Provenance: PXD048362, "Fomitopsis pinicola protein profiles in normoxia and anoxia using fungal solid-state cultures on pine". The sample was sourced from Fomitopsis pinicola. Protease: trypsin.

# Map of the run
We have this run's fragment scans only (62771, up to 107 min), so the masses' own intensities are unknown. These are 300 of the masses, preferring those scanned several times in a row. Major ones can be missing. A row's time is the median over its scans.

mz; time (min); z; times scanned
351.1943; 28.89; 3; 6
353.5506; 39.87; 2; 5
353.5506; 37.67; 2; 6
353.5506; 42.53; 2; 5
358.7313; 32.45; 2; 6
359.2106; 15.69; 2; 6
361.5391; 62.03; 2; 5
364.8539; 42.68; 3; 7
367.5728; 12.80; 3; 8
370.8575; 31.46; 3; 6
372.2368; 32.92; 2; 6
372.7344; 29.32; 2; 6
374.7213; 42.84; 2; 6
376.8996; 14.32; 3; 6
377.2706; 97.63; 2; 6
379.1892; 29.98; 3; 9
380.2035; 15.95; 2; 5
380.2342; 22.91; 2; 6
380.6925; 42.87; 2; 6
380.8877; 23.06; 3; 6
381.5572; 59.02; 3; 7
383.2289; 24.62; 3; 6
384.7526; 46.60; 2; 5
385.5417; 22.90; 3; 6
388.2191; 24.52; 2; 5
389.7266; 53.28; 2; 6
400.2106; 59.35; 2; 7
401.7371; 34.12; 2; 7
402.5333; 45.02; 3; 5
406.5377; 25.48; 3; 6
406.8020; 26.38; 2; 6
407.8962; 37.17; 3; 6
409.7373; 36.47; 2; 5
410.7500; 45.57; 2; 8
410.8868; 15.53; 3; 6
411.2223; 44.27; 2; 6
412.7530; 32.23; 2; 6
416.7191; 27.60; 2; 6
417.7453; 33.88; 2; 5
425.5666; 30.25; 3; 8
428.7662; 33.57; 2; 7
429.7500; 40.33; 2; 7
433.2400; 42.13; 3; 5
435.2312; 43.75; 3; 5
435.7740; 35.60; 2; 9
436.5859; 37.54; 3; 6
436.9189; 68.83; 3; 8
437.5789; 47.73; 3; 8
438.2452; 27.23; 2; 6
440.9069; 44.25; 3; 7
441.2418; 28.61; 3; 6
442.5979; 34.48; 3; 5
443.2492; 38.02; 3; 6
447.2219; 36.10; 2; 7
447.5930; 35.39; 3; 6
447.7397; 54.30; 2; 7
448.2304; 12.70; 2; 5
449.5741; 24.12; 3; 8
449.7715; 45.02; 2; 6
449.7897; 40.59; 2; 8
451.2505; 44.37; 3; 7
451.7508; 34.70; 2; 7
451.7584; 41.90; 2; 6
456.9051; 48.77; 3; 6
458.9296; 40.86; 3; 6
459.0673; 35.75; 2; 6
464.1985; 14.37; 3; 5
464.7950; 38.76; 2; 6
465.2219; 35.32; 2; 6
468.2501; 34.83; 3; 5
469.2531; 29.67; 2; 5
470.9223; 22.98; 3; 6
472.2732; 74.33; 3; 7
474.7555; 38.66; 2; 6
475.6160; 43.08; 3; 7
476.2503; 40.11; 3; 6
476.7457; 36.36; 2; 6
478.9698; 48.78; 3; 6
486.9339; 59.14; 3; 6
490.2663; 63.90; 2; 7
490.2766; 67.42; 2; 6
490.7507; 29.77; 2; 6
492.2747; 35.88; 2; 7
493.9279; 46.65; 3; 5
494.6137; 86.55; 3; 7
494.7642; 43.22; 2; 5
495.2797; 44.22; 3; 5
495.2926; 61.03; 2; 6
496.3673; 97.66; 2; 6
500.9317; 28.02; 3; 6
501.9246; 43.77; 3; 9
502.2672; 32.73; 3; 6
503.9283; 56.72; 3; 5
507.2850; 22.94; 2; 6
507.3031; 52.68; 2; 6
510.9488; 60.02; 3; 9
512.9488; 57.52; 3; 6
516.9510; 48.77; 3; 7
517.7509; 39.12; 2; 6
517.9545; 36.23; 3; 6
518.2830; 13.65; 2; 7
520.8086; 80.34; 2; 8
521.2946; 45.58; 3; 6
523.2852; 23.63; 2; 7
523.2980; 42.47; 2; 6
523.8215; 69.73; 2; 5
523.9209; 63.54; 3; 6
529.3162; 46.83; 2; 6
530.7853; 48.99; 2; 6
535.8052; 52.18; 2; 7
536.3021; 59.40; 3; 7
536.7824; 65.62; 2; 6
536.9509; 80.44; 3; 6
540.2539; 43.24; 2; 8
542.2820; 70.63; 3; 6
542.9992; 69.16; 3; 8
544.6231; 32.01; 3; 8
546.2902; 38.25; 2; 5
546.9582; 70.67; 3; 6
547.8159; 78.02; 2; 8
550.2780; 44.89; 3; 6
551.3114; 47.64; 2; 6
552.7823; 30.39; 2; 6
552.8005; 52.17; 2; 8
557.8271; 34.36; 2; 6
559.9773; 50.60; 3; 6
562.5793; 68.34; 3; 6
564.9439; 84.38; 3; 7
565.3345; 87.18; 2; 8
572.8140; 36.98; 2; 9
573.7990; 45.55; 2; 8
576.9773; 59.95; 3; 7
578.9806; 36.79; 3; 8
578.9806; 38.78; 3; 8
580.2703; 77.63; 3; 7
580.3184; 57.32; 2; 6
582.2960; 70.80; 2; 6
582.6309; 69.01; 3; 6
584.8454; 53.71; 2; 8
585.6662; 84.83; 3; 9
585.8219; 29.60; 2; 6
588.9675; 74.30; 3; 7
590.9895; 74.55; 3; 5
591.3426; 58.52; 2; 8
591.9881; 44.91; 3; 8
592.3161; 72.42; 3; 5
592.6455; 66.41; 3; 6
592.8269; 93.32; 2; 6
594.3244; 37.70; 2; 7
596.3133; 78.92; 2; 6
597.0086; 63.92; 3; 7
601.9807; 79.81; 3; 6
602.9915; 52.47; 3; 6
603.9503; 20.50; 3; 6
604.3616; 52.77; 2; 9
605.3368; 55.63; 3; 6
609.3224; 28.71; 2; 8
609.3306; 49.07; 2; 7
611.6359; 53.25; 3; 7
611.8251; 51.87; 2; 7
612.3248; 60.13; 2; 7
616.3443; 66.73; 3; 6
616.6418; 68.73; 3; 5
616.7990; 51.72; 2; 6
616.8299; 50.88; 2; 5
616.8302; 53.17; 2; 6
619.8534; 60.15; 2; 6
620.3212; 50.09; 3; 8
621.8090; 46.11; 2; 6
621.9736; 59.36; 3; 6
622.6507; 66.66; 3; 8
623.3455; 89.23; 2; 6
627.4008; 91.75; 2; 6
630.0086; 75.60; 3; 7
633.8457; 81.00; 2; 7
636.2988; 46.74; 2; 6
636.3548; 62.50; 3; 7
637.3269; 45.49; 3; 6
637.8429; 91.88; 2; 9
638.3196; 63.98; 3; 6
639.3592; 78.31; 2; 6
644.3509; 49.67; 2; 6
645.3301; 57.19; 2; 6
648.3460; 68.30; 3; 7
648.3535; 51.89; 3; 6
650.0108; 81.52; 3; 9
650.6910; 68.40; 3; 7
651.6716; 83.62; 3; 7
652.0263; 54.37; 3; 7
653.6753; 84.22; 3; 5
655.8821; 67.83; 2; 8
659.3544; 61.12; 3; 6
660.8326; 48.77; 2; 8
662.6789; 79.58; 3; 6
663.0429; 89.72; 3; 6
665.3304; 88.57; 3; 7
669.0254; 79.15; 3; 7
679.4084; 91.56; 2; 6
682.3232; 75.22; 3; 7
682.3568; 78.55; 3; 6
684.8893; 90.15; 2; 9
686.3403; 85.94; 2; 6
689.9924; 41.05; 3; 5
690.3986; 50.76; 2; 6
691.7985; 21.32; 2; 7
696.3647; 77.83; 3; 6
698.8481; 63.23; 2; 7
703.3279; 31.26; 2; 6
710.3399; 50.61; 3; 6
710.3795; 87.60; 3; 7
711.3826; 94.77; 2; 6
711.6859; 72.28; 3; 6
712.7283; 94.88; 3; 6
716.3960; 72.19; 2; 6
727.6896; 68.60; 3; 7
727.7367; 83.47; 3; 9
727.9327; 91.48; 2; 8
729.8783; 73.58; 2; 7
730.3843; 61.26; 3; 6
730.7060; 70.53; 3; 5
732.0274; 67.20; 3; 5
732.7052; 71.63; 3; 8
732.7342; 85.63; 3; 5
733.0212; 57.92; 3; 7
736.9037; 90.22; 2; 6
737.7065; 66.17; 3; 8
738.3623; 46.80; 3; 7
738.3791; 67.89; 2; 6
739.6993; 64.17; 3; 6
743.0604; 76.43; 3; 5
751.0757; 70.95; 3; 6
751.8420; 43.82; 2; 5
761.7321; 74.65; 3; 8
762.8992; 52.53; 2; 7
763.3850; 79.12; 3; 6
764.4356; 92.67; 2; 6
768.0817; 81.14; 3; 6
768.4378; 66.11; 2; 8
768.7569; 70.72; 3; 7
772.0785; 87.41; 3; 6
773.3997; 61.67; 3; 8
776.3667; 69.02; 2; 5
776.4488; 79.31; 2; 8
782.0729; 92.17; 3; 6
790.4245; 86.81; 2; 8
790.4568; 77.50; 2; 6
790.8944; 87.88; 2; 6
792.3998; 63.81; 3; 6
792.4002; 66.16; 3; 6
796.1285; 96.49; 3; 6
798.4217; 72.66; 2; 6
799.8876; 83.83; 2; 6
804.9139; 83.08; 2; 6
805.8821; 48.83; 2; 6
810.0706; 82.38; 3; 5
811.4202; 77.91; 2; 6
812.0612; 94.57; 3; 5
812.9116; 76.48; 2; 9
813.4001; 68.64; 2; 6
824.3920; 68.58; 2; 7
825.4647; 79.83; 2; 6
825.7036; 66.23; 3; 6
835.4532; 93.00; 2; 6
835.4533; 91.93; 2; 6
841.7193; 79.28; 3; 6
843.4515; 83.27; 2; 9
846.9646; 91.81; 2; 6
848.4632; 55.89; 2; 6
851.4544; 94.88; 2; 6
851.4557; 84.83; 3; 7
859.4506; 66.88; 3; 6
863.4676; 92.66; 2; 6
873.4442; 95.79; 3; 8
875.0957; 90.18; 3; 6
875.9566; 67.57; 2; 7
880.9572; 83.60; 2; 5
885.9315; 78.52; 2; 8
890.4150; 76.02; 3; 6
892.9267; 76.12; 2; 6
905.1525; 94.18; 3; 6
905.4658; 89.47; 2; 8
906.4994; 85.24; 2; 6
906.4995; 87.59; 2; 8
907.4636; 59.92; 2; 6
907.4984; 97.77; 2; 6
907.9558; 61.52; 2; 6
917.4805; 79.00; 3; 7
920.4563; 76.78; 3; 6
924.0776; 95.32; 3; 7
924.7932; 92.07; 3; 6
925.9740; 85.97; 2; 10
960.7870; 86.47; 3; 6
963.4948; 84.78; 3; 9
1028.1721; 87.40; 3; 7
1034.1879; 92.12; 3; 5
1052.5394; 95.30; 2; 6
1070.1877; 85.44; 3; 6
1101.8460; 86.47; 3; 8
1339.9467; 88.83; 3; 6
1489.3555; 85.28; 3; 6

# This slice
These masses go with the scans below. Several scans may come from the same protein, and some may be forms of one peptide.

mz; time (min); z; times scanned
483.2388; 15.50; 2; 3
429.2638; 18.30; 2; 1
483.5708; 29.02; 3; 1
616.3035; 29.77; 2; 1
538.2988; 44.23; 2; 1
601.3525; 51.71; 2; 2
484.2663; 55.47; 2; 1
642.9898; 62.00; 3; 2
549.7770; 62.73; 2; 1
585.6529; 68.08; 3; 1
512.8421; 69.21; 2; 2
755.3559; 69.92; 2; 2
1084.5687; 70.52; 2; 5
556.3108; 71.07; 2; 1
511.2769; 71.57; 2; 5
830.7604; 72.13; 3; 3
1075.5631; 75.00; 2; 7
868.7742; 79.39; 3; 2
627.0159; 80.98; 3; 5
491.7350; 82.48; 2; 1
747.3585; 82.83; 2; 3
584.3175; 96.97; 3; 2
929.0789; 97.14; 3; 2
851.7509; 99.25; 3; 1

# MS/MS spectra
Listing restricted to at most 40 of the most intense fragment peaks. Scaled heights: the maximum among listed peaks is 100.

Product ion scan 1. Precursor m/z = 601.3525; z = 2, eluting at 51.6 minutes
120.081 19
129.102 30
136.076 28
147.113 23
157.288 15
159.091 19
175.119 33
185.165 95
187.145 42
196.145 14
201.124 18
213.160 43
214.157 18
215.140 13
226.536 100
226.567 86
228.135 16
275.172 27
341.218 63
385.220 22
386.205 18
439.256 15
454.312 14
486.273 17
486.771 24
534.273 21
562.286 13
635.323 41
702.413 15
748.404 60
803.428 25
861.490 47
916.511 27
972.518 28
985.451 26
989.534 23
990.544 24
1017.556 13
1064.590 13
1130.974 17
Peak labels: 147.113 y1, 275.172 y2, 534.273 y4, 635.323 y5, 748.404 y6, 861.490 y7, 989.534 y8, 213.160 b2, 341.218 b3, 129.102 y1-H2O, 385.220 y3-H2O, 386.205 y3-NH3, 972.518 y8-NH3, 486.273 y8-H2O^2+, 486.771 y8-NH3^2+, 185.165 a2, 187.145 int. LT-CO, 215.140 int. LT, 228.135 int. VQ, 990.544 y8 13C
Best match: IVQILTMQQK
Assignment confidence: 99%
Source protein: Bax inhibitor family protein (FOMPIDRAFT_1023245, S8EEA3, Fomitopsis schrenkii)

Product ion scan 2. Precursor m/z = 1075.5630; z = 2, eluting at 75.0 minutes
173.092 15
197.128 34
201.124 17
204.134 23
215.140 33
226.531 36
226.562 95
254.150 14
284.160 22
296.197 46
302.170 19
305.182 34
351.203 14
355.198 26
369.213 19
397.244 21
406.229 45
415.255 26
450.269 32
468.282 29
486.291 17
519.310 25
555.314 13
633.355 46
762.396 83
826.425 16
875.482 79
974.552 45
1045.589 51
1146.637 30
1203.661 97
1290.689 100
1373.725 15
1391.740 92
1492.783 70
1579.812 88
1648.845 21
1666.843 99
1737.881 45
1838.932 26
Peak labels: -
Best match: not identified

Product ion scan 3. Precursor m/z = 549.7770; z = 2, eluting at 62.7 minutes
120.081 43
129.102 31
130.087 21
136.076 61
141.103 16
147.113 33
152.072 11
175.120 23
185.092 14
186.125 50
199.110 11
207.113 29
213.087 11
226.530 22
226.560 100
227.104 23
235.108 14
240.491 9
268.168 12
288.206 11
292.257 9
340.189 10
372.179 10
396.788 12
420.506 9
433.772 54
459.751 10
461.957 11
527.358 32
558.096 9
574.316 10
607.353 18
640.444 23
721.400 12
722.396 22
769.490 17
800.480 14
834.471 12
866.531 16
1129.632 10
Peak labels: -
Best match: no peptide assigned

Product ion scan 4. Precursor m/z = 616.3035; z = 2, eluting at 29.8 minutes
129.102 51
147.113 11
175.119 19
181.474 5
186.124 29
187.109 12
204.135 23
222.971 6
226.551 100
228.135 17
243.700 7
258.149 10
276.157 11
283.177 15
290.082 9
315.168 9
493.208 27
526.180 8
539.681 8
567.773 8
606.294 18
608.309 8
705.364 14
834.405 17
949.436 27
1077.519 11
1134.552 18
Peak labels: 147.113 y1, 204.135 y2, 493.208 y4, 606.294 y5, 705.364 y6, 834.405 y7, 949.436 y8, 1077.519 y9, 1134.552 y10, 567.773 y10^2+, 283.177 b3, 129.102 y1-H2O, 186.124 y2-H2O, 187.109 y2-NH3, 315.168 y3-H2O, 608.309 b6-H2O, 290.082 int. C(cam)E
Best match: PGKDEVIC(cam)EGK
Assignment confidence: 99%
Source protein: Transketolase-like pyrimidine-binding domain-containing protein (FOMPIDRAFT_1155393, S8G5V1, Fomitopsis schrenkii)

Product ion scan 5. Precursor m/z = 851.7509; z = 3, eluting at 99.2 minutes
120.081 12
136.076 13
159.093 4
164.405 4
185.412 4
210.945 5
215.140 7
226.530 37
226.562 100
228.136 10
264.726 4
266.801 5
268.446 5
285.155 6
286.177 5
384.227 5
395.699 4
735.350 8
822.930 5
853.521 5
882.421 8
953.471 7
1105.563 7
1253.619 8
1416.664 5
Peak labels: 735.350 y7, 882.421 y8, 953.471 y9, 228.136 b2, 285.155 b3, 384.227 b4, 120.081 imm F
Best match: NLGVVFGDVVDEINEAFADSIDSK
Assignment confidence: 90%
Source protein: Cytochrome P450 (FOMPIDRAFT_132141, S8F2E8, Fomitopsis schrenkii)

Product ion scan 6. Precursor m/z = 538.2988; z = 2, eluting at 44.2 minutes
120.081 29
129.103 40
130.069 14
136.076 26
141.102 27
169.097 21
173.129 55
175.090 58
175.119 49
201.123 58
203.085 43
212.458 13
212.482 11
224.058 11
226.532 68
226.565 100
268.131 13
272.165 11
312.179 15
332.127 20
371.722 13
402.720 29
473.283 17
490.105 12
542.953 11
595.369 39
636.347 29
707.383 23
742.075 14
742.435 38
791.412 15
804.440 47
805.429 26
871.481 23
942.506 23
Peak labels: 175.119 y1, 473.283 y5, 636.347 y6, 707.383 y7, 804.440 y8, 402.720 y8^2+, 201.123 b2, 173.129 a2, 136.076 imm Y
Best match: SLAPAYGALGR
Assignment confidence: 99%
Source protein: AB hydrolase-1 domain-containing protein (FOMPIDRAFT_1036614, S8E782, Fomitopsis schrenkii)
Probably mixed in: MAEFGILHR (2+), giving 203.085 b2, 312.179 y2, 332.127 b3, 595.369 y5, 742.435 y6, 871.481 y7

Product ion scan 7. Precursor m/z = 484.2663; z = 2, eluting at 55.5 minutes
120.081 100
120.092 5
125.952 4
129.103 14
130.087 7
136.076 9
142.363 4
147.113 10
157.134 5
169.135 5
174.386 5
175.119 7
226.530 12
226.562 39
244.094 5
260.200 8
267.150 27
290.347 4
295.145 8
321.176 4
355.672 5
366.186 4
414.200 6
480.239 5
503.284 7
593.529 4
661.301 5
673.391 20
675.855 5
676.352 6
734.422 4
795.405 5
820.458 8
Peak labels: 147.113 y1, 260.200 y2, 503.284 y4, 673.391 y6, 820.458 y7, 295.145 b2, 366.186 b3, 129.103 y1-H2O, 130.087 y1-NH3, 267.150 a2, 244.094 int. NE, 414.200 int. AVNE, 120.081 imm F
Best match: FFAVNELK
Assignment confidence: 99%
Source protein: Cytochrome P450 (FOMPIDRAFT_132141, S8F2E8, Fomitopsis schrenkii)

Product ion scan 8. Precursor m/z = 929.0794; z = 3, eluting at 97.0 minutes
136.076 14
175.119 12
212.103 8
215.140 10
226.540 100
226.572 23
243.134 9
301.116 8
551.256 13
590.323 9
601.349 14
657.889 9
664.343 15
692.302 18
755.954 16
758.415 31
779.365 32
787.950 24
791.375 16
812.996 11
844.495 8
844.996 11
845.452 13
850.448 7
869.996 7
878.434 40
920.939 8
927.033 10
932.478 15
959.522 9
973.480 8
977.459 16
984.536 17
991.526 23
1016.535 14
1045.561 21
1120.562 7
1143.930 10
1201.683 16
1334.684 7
Peak labels: 175.119 y1, 692.302 y6, 791.375 y7, 977.459 y8, 243.134 b2, 215.140 a2, 136.076 imm Y
Best match: ELGENWSDKPNDYLM(ox)WVMDEAAR
Assignment confidence: 60%
Source protein: Cytochrome P450 (FOMPIDRAFT_132141, S8F2E8, Fomitopsis schrenkii), if the peptide is right

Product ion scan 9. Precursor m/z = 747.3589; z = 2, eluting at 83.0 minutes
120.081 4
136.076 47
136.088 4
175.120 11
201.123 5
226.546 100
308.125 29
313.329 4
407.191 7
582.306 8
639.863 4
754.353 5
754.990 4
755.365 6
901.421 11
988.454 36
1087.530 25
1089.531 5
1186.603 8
Peak labels: 175.120 y1, 582.306 y4, 754.353 y6, 901.421 y7, 988.454 y8, 1087.530 y9, 1186.603 y10, 308.125 b3, 407.191 b4, 120.081 imm F, 136.076 imm Y
Best match: SGYVVSFGDMLYR
Assignment confidence: 99%
Source protein: Transketolase-like pyrimidine-binding domain-containing protein (FOMPIDRAFT_1155393, S8G5V1, Fomitopsis schrenkii)

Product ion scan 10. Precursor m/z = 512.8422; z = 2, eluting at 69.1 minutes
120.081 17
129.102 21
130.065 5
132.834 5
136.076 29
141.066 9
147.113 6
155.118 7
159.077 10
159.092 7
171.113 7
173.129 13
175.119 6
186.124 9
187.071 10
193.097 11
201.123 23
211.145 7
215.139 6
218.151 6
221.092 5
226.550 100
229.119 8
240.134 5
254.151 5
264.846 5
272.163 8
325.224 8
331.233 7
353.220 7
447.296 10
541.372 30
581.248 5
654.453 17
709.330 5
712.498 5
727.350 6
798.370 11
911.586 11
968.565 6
Peak labels: 147.113 y1, 218.151 y2, 331.233 y3, 541.372 y5, 654.453 y6, 911.586 y9, 171.113 b2, 272.163 b3, 129.102 y1-H2O, 201.123 y2-NH3, 447.296 y9-H2O^2+, 254.151 b3-H2O, 353.220 b4-H2O
Best match: LGTVLPILAK
Assignment confidence: 99%
Source protein: HTH APSES-type domain-containing protein (FOMPIDRAFT_1063172, S8DPA4, Fomitopsis schrenkii)

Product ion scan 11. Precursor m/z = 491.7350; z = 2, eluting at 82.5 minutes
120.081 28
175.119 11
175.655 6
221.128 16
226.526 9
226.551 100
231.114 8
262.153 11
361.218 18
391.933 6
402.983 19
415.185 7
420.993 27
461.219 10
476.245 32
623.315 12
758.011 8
Peak labels: 175.119 y1, 262.153 y2, 361.218 y3, 476.245 y4, 623.315 y5, 231.114 a2, 120.081 imm F
Best match: (pyro)-QFTFDVSR
Assignment confidence: 99%
Source protein: Cytochrome P450 (FOMPIDRAFT_132141, S8F2E8, Fomitopsis schrenkii)

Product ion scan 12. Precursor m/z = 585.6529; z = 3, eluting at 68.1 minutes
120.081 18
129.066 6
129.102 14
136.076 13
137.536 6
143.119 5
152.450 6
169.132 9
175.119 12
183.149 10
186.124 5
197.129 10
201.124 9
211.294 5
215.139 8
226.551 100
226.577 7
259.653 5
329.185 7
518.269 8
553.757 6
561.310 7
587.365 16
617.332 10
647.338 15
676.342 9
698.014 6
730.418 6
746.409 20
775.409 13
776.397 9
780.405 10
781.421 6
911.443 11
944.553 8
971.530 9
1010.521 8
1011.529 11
Peak labels: 175.119 y1, 561.310 y4, 676.342 y5, 775.409 y6, 971.530 y8, 201.124 a2
Best match: EVGKDVGVPVVDVWTR
Assignment confidence: 90%
Source protein: SGNH hydrolase-type esterase domain-containing protein (FOMPIDRAFT_124787, S8FIW6, Fomitopsis schrenkii)
Probably mixed in: LLTLLVGATNR (2+), giving 518.269 y5, 617.332 y6, 730.418 y7, 944.553 y9

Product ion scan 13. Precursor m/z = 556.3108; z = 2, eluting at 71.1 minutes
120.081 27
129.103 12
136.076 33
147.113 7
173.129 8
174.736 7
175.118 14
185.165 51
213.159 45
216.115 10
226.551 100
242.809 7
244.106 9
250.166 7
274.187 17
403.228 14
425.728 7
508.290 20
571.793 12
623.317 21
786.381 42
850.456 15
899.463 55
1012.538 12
Peak labels: 175.118 y1, 508.290 y4, 623.317 y5, 786.381 y6, 899.463 y7, 1012.538 y8, 213.159 b2, 185.165 a2, 136.076 imm Y
Best match: VLLYDLYGR
Assignment confidence: 99%
Source protein: AB hydrolase-1 domain-containing protein (FOMPIDRAFT_1036614, S8E782, Fomitopsis schrenkii)

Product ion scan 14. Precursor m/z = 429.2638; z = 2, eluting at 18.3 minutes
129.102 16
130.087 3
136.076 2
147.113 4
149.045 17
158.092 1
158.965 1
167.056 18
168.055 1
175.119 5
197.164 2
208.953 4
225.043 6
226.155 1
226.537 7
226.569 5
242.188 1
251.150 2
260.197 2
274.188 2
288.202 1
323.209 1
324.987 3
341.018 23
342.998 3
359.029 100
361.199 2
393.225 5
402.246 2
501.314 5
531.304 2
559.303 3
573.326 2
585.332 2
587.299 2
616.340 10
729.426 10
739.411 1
Peak labels: 175.119 y1, 402.246 y3, 501.314 y4, 616.340 y5, 729.426 y6, 242.188 b2, 158.092 y1-NH3
Best match: KLDVINR
Assignment confidence: 90%
Source protein: SGNH hydrolase-type esterase domain-containing protein (FOMPIDRAFT_124787, S8FIW6, Fomitopsis schrenkii)

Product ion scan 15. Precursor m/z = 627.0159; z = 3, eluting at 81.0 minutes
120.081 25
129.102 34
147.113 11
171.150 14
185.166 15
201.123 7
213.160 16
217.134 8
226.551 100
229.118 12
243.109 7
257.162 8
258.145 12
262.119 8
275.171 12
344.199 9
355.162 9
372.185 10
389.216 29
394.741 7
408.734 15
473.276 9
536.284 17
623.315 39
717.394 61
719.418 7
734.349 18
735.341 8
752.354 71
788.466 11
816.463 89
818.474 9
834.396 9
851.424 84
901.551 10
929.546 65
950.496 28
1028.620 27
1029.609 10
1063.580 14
Peak labels: 147.113 y1, 275.171 y2, 389.216 y3, 536.284 y4, 623.315 y5, 752.354 y6, 851.424 y7, 950.496 y8, 1063.580 y9, 473.276 b5, 717.394 b7, 816.463 b8, 408.734 b8^2+, 929.546 b9, 1028.620 b10, 129.102 y1-H2O, 257.162 y2-H2O, 258.145 y2-NH3, 372.185 y3-NH3, 734.349 y6-H2O, 735.341 y6-NH3, 834.396 y7-NH3, 788.466 a8, 901.551 a9, 185.166 int. VL-CO, 201.123 int. VE-CO, 213.160 int. VL, 229.118 int. VE, 243.109 int. NQ, 262.119 int. FN, 344.199 int. PFV, 120.081 imm F
Best match: KVGTSPFVLVVESFNQK
Assignment confidence: 99%
Source protein: Transketolase-like pyrimidine-binding domain-containing protein (FOMPIDRAFT_1155393, S8G5V1, Fomitopsis schrenkii)

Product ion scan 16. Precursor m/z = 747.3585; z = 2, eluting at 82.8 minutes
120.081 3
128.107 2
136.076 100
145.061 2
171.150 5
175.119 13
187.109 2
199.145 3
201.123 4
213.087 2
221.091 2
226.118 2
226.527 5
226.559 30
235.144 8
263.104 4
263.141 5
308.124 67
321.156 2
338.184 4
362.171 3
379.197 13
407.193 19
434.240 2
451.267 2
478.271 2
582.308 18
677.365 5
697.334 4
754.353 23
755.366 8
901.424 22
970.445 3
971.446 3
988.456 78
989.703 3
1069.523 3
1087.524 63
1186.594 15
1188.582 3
The same precursor as scan 9 and at about the same time. Shared peaks include scan 9's b4, y1, y4, y6, y7, y8, y9 and y10.
Peak labels: 175.119 y1, 338.184 y2, 451.267 y3, 582.308 y4, 697.334 y5, 754.353 y6, 901.424 y7, 988.456 y8, 1087.524 y9, 1186.594 y10, 145.061 b2, 308.124 b3, 407.193 b4, 321.156 y2-NH3, 434.240 y3-NH3, 970.445 y8-H2O, 1069.523 y9-H2O, 379.197 a4, 171.150 int. VV-CO, 187.109 int. VS, 199.145 int. VV, 221.091 int. GY, 235.144 int. YV-CO, 263.141 int. YV, 120.081 imm F, 136.076 imm Y, 971.446 y8-H2O 13C
Best match: SGYVVSFGDMLYR
Assignment confidence: 99%
Source protein: Transketolase-like pyrimidine-binding domain-containing protein (FOMPIDRAFT_1155393, S8G5V1, Fomitopsis schrenkii)

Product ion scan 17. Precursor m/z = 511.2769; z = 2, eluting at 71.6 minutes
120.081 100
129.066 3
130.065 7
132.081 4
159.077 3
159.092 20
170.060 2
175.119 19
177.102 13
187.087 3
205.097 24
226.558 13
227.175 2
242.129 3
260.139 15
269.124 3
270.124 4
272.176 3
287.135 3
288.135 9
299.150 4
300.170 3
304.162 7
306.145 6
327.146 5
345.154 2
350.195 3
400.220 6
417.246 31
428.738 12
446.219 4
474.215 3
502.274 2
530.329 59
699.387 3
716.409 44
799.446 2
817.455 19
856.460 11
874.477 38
Peak labels: 175.119 y1, 304.162 y2, 417.246 y3, 530.329 y4, 716.409 y5, 817.455 y6, 874.477 y7, 205.097 b2, 306.145 b3, 287.135 y2-NH3, 400.220 y3-NH3, 699.387 y5-NH3, 350.195 y5-NH3^2+, 799.446 y6-H2O, 856.460 y7-H2O, 428.738 y7-H2O^2+, 187.087 b2-H2O, 288.135 b3-H2O, 474.215 b4-H2O, 177.102 a2, 502.274 prec-H2O^2+, 159.077 int. GT, 227.175 int. LL, 272.176 int. WL-CO, 300.170 int. WL, 327.146 int. GTW-H2O, 345.154 int. GTW, 120.081 imm F, 159.092 imm W
Best match: FGTWLLER
Assignment confidence: 99%
Source protein: Transketolase-like pyrimidine-binding domain-containing protein (FOMPIDRAFT_1155393, S8G5V1, Fomitopsis schrenkii)

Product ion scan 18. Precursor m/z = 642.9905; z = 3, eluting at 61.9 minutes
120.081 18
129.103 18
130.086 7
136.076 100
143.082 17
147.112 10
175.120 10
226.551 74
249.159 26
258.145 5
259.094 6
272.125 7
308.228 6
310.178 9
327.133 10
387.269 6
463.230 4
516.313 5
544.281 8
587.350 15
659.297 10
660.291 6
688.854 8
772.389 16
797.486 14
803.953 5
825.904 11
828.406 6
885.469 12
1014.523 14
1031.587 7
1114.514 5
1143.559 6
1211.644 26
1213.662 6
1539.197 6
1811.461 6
Peak labels: 175.120 y1, 387.269 y3, 516.313 y4, 587.350 y5, 797.486 y7, 1211.644 y11, 825.904 y15^2+, 249.159 a2, 136.076 imm Y
Best match: YLTNSHPSDDPIAELVR
Assignment confidence: 90%
Source protein: AB hydrolase-1 domain-containing protein (FOMPIDRAFT_1036614, S8E782, Fomitopsis schrenkii)

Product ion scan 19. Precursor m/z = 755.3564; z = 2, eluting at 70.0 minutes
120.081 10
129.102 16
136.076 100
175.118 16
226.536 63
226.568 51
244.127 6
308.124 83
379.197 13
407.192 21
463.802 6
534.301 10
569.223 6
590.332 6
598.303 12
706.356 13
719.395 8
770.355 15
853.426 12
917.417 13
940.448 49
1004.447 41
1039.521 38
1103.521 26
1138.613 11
Compared with scan 9, this peptide measures about 16.00 Da heavier. Recurring here: scan 9's b3, b4 and y1. Shifted by that mass: that scan's y4 to 598.303, y6 to 770.355, y7 to 917.417, y8 to 1004.447, y9 to 1103.521.
Peak labels: 175.118 y1, 598.303 y4, 770.355 y6, 917.417 y7, 1004.447 y8, 1103.521 y9, 308.124 b3, 407.192 b4, 534.301 y4-CH4SO, 706.356 y6-CH4SO, 940.448 y8-CH4SO, 1039.521 y9-CH4SO, 379.197 a4, 120.081 imm F, 136.076 imm Y
Best match: SGYVVSFGDM(ox)LYR
Assignment confidence: 99%
Source protein: Transketolase-like pyrimidine-binding domain-containing protein (FOMPIDRAFT_1155393, S8G5V1, Fomitopsis schrenkii)

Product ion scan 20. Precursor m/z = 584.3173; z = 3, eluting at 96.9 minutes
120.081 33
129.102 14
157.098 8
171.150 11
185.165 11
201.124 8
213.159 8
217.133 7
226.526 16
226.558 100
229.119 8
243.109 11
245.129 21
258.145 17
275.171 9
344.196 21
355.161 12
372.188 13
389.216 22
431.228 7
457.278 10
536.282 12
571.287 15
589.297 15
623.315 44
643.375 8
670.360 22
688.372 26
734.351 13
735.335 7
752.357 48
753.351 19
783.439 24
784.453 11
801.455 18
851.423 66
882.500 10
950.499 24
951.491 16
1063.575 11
Compared with scan 15, the neutral mass is about 128.10 Da lighter. Shared peaks include that scan's y2, y3, y4, y5, y6, y7, y8 and y9. Moved by the same mass: scan 15's b7 to 589.297 (b6 here), b8 to 688.372 (b7 here), b9 to 801.455 (b8 here).
Peak labels: 275.171 y2, 389.216 y3, 536.282 y4, 623.315 y5, 752.357 y6, 851.423 y7, 950.499 y8, 1063.575 y9, 157.098 b2, 258.145 b3, 589.297 b6, 688.372 b7, 801.455 b8, 372.188 y3-NH3, 734.351 y6-H2O, 735.335 y6-NH3, 571.287 b6-H2O, 670.360 b7-H2O, 783.439 b8-H2O, 882.500 b9-H2O, 129.102 a2, 185.165 int. VL-CO, 201.124 int. VE-CO, 213.159 int. VL, 217.133 int. PF-CO, 229.119 int. VE, 243.109 int. NQ, 245.129 int. PF, 344.196 int. PFV, 431.228 int. SPFV, 120.081 imm F
Best match: VGTSPFVLVVESFNQK
Assignment confidence: 99%
Source protein: Transketolase-like pyrimidine-binding domain-containing protein (FOMPIDRAFT_1155393, S8G5V1, Fomitopsis schrenkii)

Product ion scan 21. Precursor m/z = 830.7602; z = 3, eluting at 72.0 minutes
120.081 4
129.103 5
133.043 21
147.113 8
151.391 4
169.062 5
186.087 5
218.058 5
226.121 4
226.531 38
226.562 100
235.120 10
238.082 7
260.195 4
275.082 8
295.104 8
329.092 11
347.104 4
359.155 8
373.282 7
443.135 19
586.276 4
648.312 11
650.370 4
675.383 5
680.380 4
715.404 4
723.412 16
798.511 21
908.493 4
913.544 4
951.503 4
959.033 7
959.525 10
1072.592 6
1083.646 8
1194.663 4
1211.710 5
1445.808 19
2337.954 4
Peak labels: 147.113 y1, 260.195 y2, 373.282 y3, 798.511 y7, 913.544 y8, 1083.646 y10, 1211.710 y11, 1445.808 y13, 723.412 y13^2+, 908.493 y16^2+, 959.033 y17^2+, 1072.592 y20^2+, 347.104 b3, 129.103 y1-H2O, 1194.663 y11-NH3, 169.062 b2-H2O, 329.092 b3-H2O, 443.135 b5-H2O, 275.082 int. GC(cam)G, 359.155 int. TEQ, 648.312 int. PHQGLD, 133.043 imm C(cam)
Best match: EGC(cam)GGLTEQIPHQGLDPQSIILK
Assignment confidence: 99%
Source protein: Transketolase-like pyrimidine-binding domain-containing protein (FOMPIDRAFT_1155393, S8G5V1, Fomitopsis schrenkii)

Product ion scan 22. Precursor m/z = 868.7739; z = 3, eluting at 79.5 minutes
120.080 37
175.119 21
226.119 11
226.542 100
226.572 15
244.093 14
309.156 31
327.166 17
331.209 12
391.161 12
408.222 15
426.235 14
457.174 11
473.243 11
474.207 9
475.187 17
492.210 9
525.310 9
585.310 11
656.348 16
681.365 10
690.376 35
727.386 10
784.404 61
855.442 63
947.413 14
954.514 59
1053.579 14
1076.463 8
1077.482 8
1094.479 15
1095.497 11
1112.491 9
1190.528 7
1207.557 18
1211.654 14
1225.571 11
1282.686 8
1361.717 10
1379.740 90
Peak labels: 175.119 y1, 585.310 y5, 656.348 y6, 727.386 y7, 784.404 y8, 855.442 y9, 954.514 y10, 1053.579 y11, 1211.654 y13, 1282.686 y14, 1379.740 y15, 690.376 y15^2+, 244.093 b2, 391.161 b3, 492.210 b4, 1112.491 b10, 1225.571 b11, 1361.717 y15-H2O, 681.365 y15-H2O^2+, 475.187 b4-NH3, 947.413 b9-H2O, 1094.479 b10-H2O, 1207.557 b11-H2O, 226.119 int. PAG, 327.166 int. PAGT, 426.235 int. PAGTV, 120.080 imm F
Best match: QDFTLSDGTFIPAGTVVAGAATATHR
Assignment confidence: 99%
Source protein: Cytochrome P450 (FOMPIDRAFT_132141, S8F2E8, Fomitopsis schrenkii)

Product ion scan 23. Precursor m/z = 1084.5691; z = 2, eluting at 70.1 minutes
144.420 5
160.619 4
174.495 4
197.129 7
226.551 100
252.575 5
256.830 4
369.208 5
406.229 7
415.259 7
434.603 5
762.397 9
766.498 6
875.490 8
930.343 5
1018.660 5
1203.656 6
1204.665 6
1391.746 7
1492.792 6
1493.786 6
Peak labels: -
Best match: unidentified

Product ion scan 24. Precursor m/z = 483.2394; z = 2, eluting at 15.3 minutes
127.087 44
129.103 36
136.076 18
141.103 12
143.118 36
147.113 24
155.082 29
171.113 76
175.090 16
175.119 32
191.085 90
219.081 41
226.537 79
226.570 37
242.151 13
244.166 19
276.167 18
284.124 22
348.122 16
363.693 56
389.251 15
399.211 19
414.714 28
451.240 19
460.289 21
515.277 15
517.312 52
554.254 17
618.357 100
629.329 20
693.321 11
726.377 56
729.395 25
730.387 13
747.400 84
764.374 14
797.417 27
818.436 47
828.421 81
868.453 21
Peak labels: 175.119 y1, 276.167 y2, 389.251 y3, 460.289 y4, 517.312 y5, 618.357 y6, 747.400 y7, 818.436 y8, 219.081 b2, 348.122 b3, 729.395 y7-H2O, 155.082 b2-CH4SO, 284.124 b3-CH4SO, 191.085 a2, 451.240 prec-CH4SO^2+, 242.151 int. GAL
Best match: M(ox)AETGALTR
Assignment confidence: 99%
Source protein: Bax inhibitor family protein (FOMPIDRAFT_1023245, S8EEA3, Fomitopsis schrenkii)

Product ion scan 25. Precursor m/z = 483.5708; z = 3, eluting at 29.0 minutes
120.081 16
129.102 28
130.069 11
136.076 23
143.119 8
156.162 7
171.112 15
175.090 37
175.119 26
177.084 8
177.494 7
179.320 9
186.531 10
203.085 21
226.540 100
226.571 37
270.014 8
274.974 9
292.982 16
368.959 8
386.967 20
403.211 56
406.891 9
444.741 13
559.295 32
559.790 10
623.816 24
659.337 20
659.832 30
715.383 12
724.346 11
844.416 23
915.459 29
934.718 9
Peak labels: 175.119 y1, 403.211 y3, 444.741 y7^2+, 559.295 y10^2+, 623.816 y11^2+, 659.337 y12^2+, 203.085 b2, 175.090 a2
Best match: MAETGALTRDPMR
Assignment confidence: 99%
Source protein: Bax inhibitor family protein (FOMPIDRAFT_1023245, S8EEA3, Fomitopsis schrenkii)

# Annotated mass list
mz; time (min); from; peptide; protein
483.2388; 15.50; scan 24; M(ox)AETGALTR; Bax inhibitor family protein (S8EEA3)
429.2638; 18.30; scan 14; KLDVINR; SGNH hydrolase-type esterase domain-containing protein (S8FIW6)
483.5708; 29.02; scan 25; MAETGALTRDPMR; Bax inhibitor family protein (S8EEA3)
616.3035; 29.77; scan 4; PGKDEVIC(cam)EGK; Transketolase-like pyrimidine-binding domain-containing protein (S8G5V1)
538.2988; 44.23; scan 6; SLAPAYGALGR; AB hydrolase-1 domain-containing protein (S8E782)
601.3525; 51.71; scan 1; IVQILTMQQK; Bax inhibitor family protein (S8EEA3)
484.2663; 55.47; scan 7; FFAVNELK; Cytochrome P450 (S8F2E8)
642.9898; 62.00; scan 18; YLTNSHPSDDPIAELVR; AB hydrolase-1 domain-containing protein (S8E782)
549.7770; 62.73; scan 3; unknown; -
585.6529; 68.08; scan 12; EVGKDVGVPVVDVWTR; SGNH hydrolase-type esterase domain-containing protein (S8FIW6)
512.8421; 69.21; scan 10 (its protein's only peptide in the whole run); LGTVLPILAK; HTH APSES-type domain-containing protein (S8DPA4) (rests on one peptide)
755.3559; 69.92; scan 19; SGYVVSFGDM(ox)LYR; Transketolase-like pyrimidine-binding domain-containing protein (S8G5V1)
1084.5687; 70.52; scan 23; unknown; -
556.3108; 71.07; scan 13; VLLYDLYGR; AB hydrolase-1 domain-containing protein (S8E782)
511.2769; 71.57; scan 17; FGTWLLER; Transketolase-like pyrimidine-binding domain-containing protein (S8G5V1)
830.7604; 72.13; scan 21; EGC(cam)GGLTEQIPHQGLDPQSIILK; Transketolase-like pyrimidine-binding domain-containing protein (S8G5V1)
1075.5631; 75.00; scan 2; unknown; -
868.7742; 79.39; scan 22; QDFTLSDGTFIPAGTVVAGAATATHR; Cytochrome P450 (S8F2E8)
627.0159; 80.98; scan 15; KVGTSPFVLVVESFNQK; Transketolase-like pyrimidine-binding domain-containing protein (S8G5V1)
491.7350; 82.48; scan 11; (pyro)-QFTFDVSR; Cytochrome P450 (S8F2E8)
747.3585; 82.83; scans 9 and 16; SGYVVSFGDMLYR; Transketolase-like pyrimidine-binding domain-containing protein (S8G5V1)
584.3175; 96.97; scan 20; VGTSPFVLVVESFNQK; Transketolase-like pyrimidine-binding domain-containing protein (S8G5V1)
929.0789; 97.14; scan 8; ELGENWSDKPNDYLM(ox)WVMDEAAR (uncertain); Cytochrome P450 (S8F2E8), if the peptide is right
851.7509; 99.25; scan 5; NLGVVFGDVVDEINEAFADSIDSK; Cytochrome P450 (S8F2E8)

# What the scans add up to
- Scans 1, 24 and 25: 3 peptides of Bax inhibitor family protein (FOMPIDRAFT_1023245, S8EEA3, Fomitopsis schrenkii). These scans cover residues 295-307 and 323-332 of its 334 residues.
- Scans 4, 9, 15, 16, 17, 19, 20 and 21: 6 peptides of Transketolase-like pyrimidine-binding domain-containing protein (FOMPIDRAFT_1155393, S8G5V1, Fomitopsis schrenkii). These scans cover residues 511-534, 567-583, 590-597 and 611-633 of its 639 residues.
- Scans 5, 7, 11 and 22: 4 peptides of Cytochrome P450 (FOMPIDRAFT_132141, S8F2E8, Fomitopsis schrenkii). These scans cover residues 133-156, 200-207, 368-393 and 445-452 of its 499 residues. Scan 8 may belong here too.
- Scans 6, 13 and 18: 3 peptides of AB hydrolase-1 domain-containing protein (FOMPIDRAFT_1036614, S8E782, Fomitopsis schrenkii). These scans cover residues 112-120, 219-235 and 259-269 of its 339 residues.
- Scans 12 and 14: 2 peptides of SGNH hydrolase-type esterase domain-containing protein (FOMPIDRAFT_124787, S8FIW6, Fomitopsis schrenkii). These scans cover residues 37-43 and 166-181 of its 241 residues.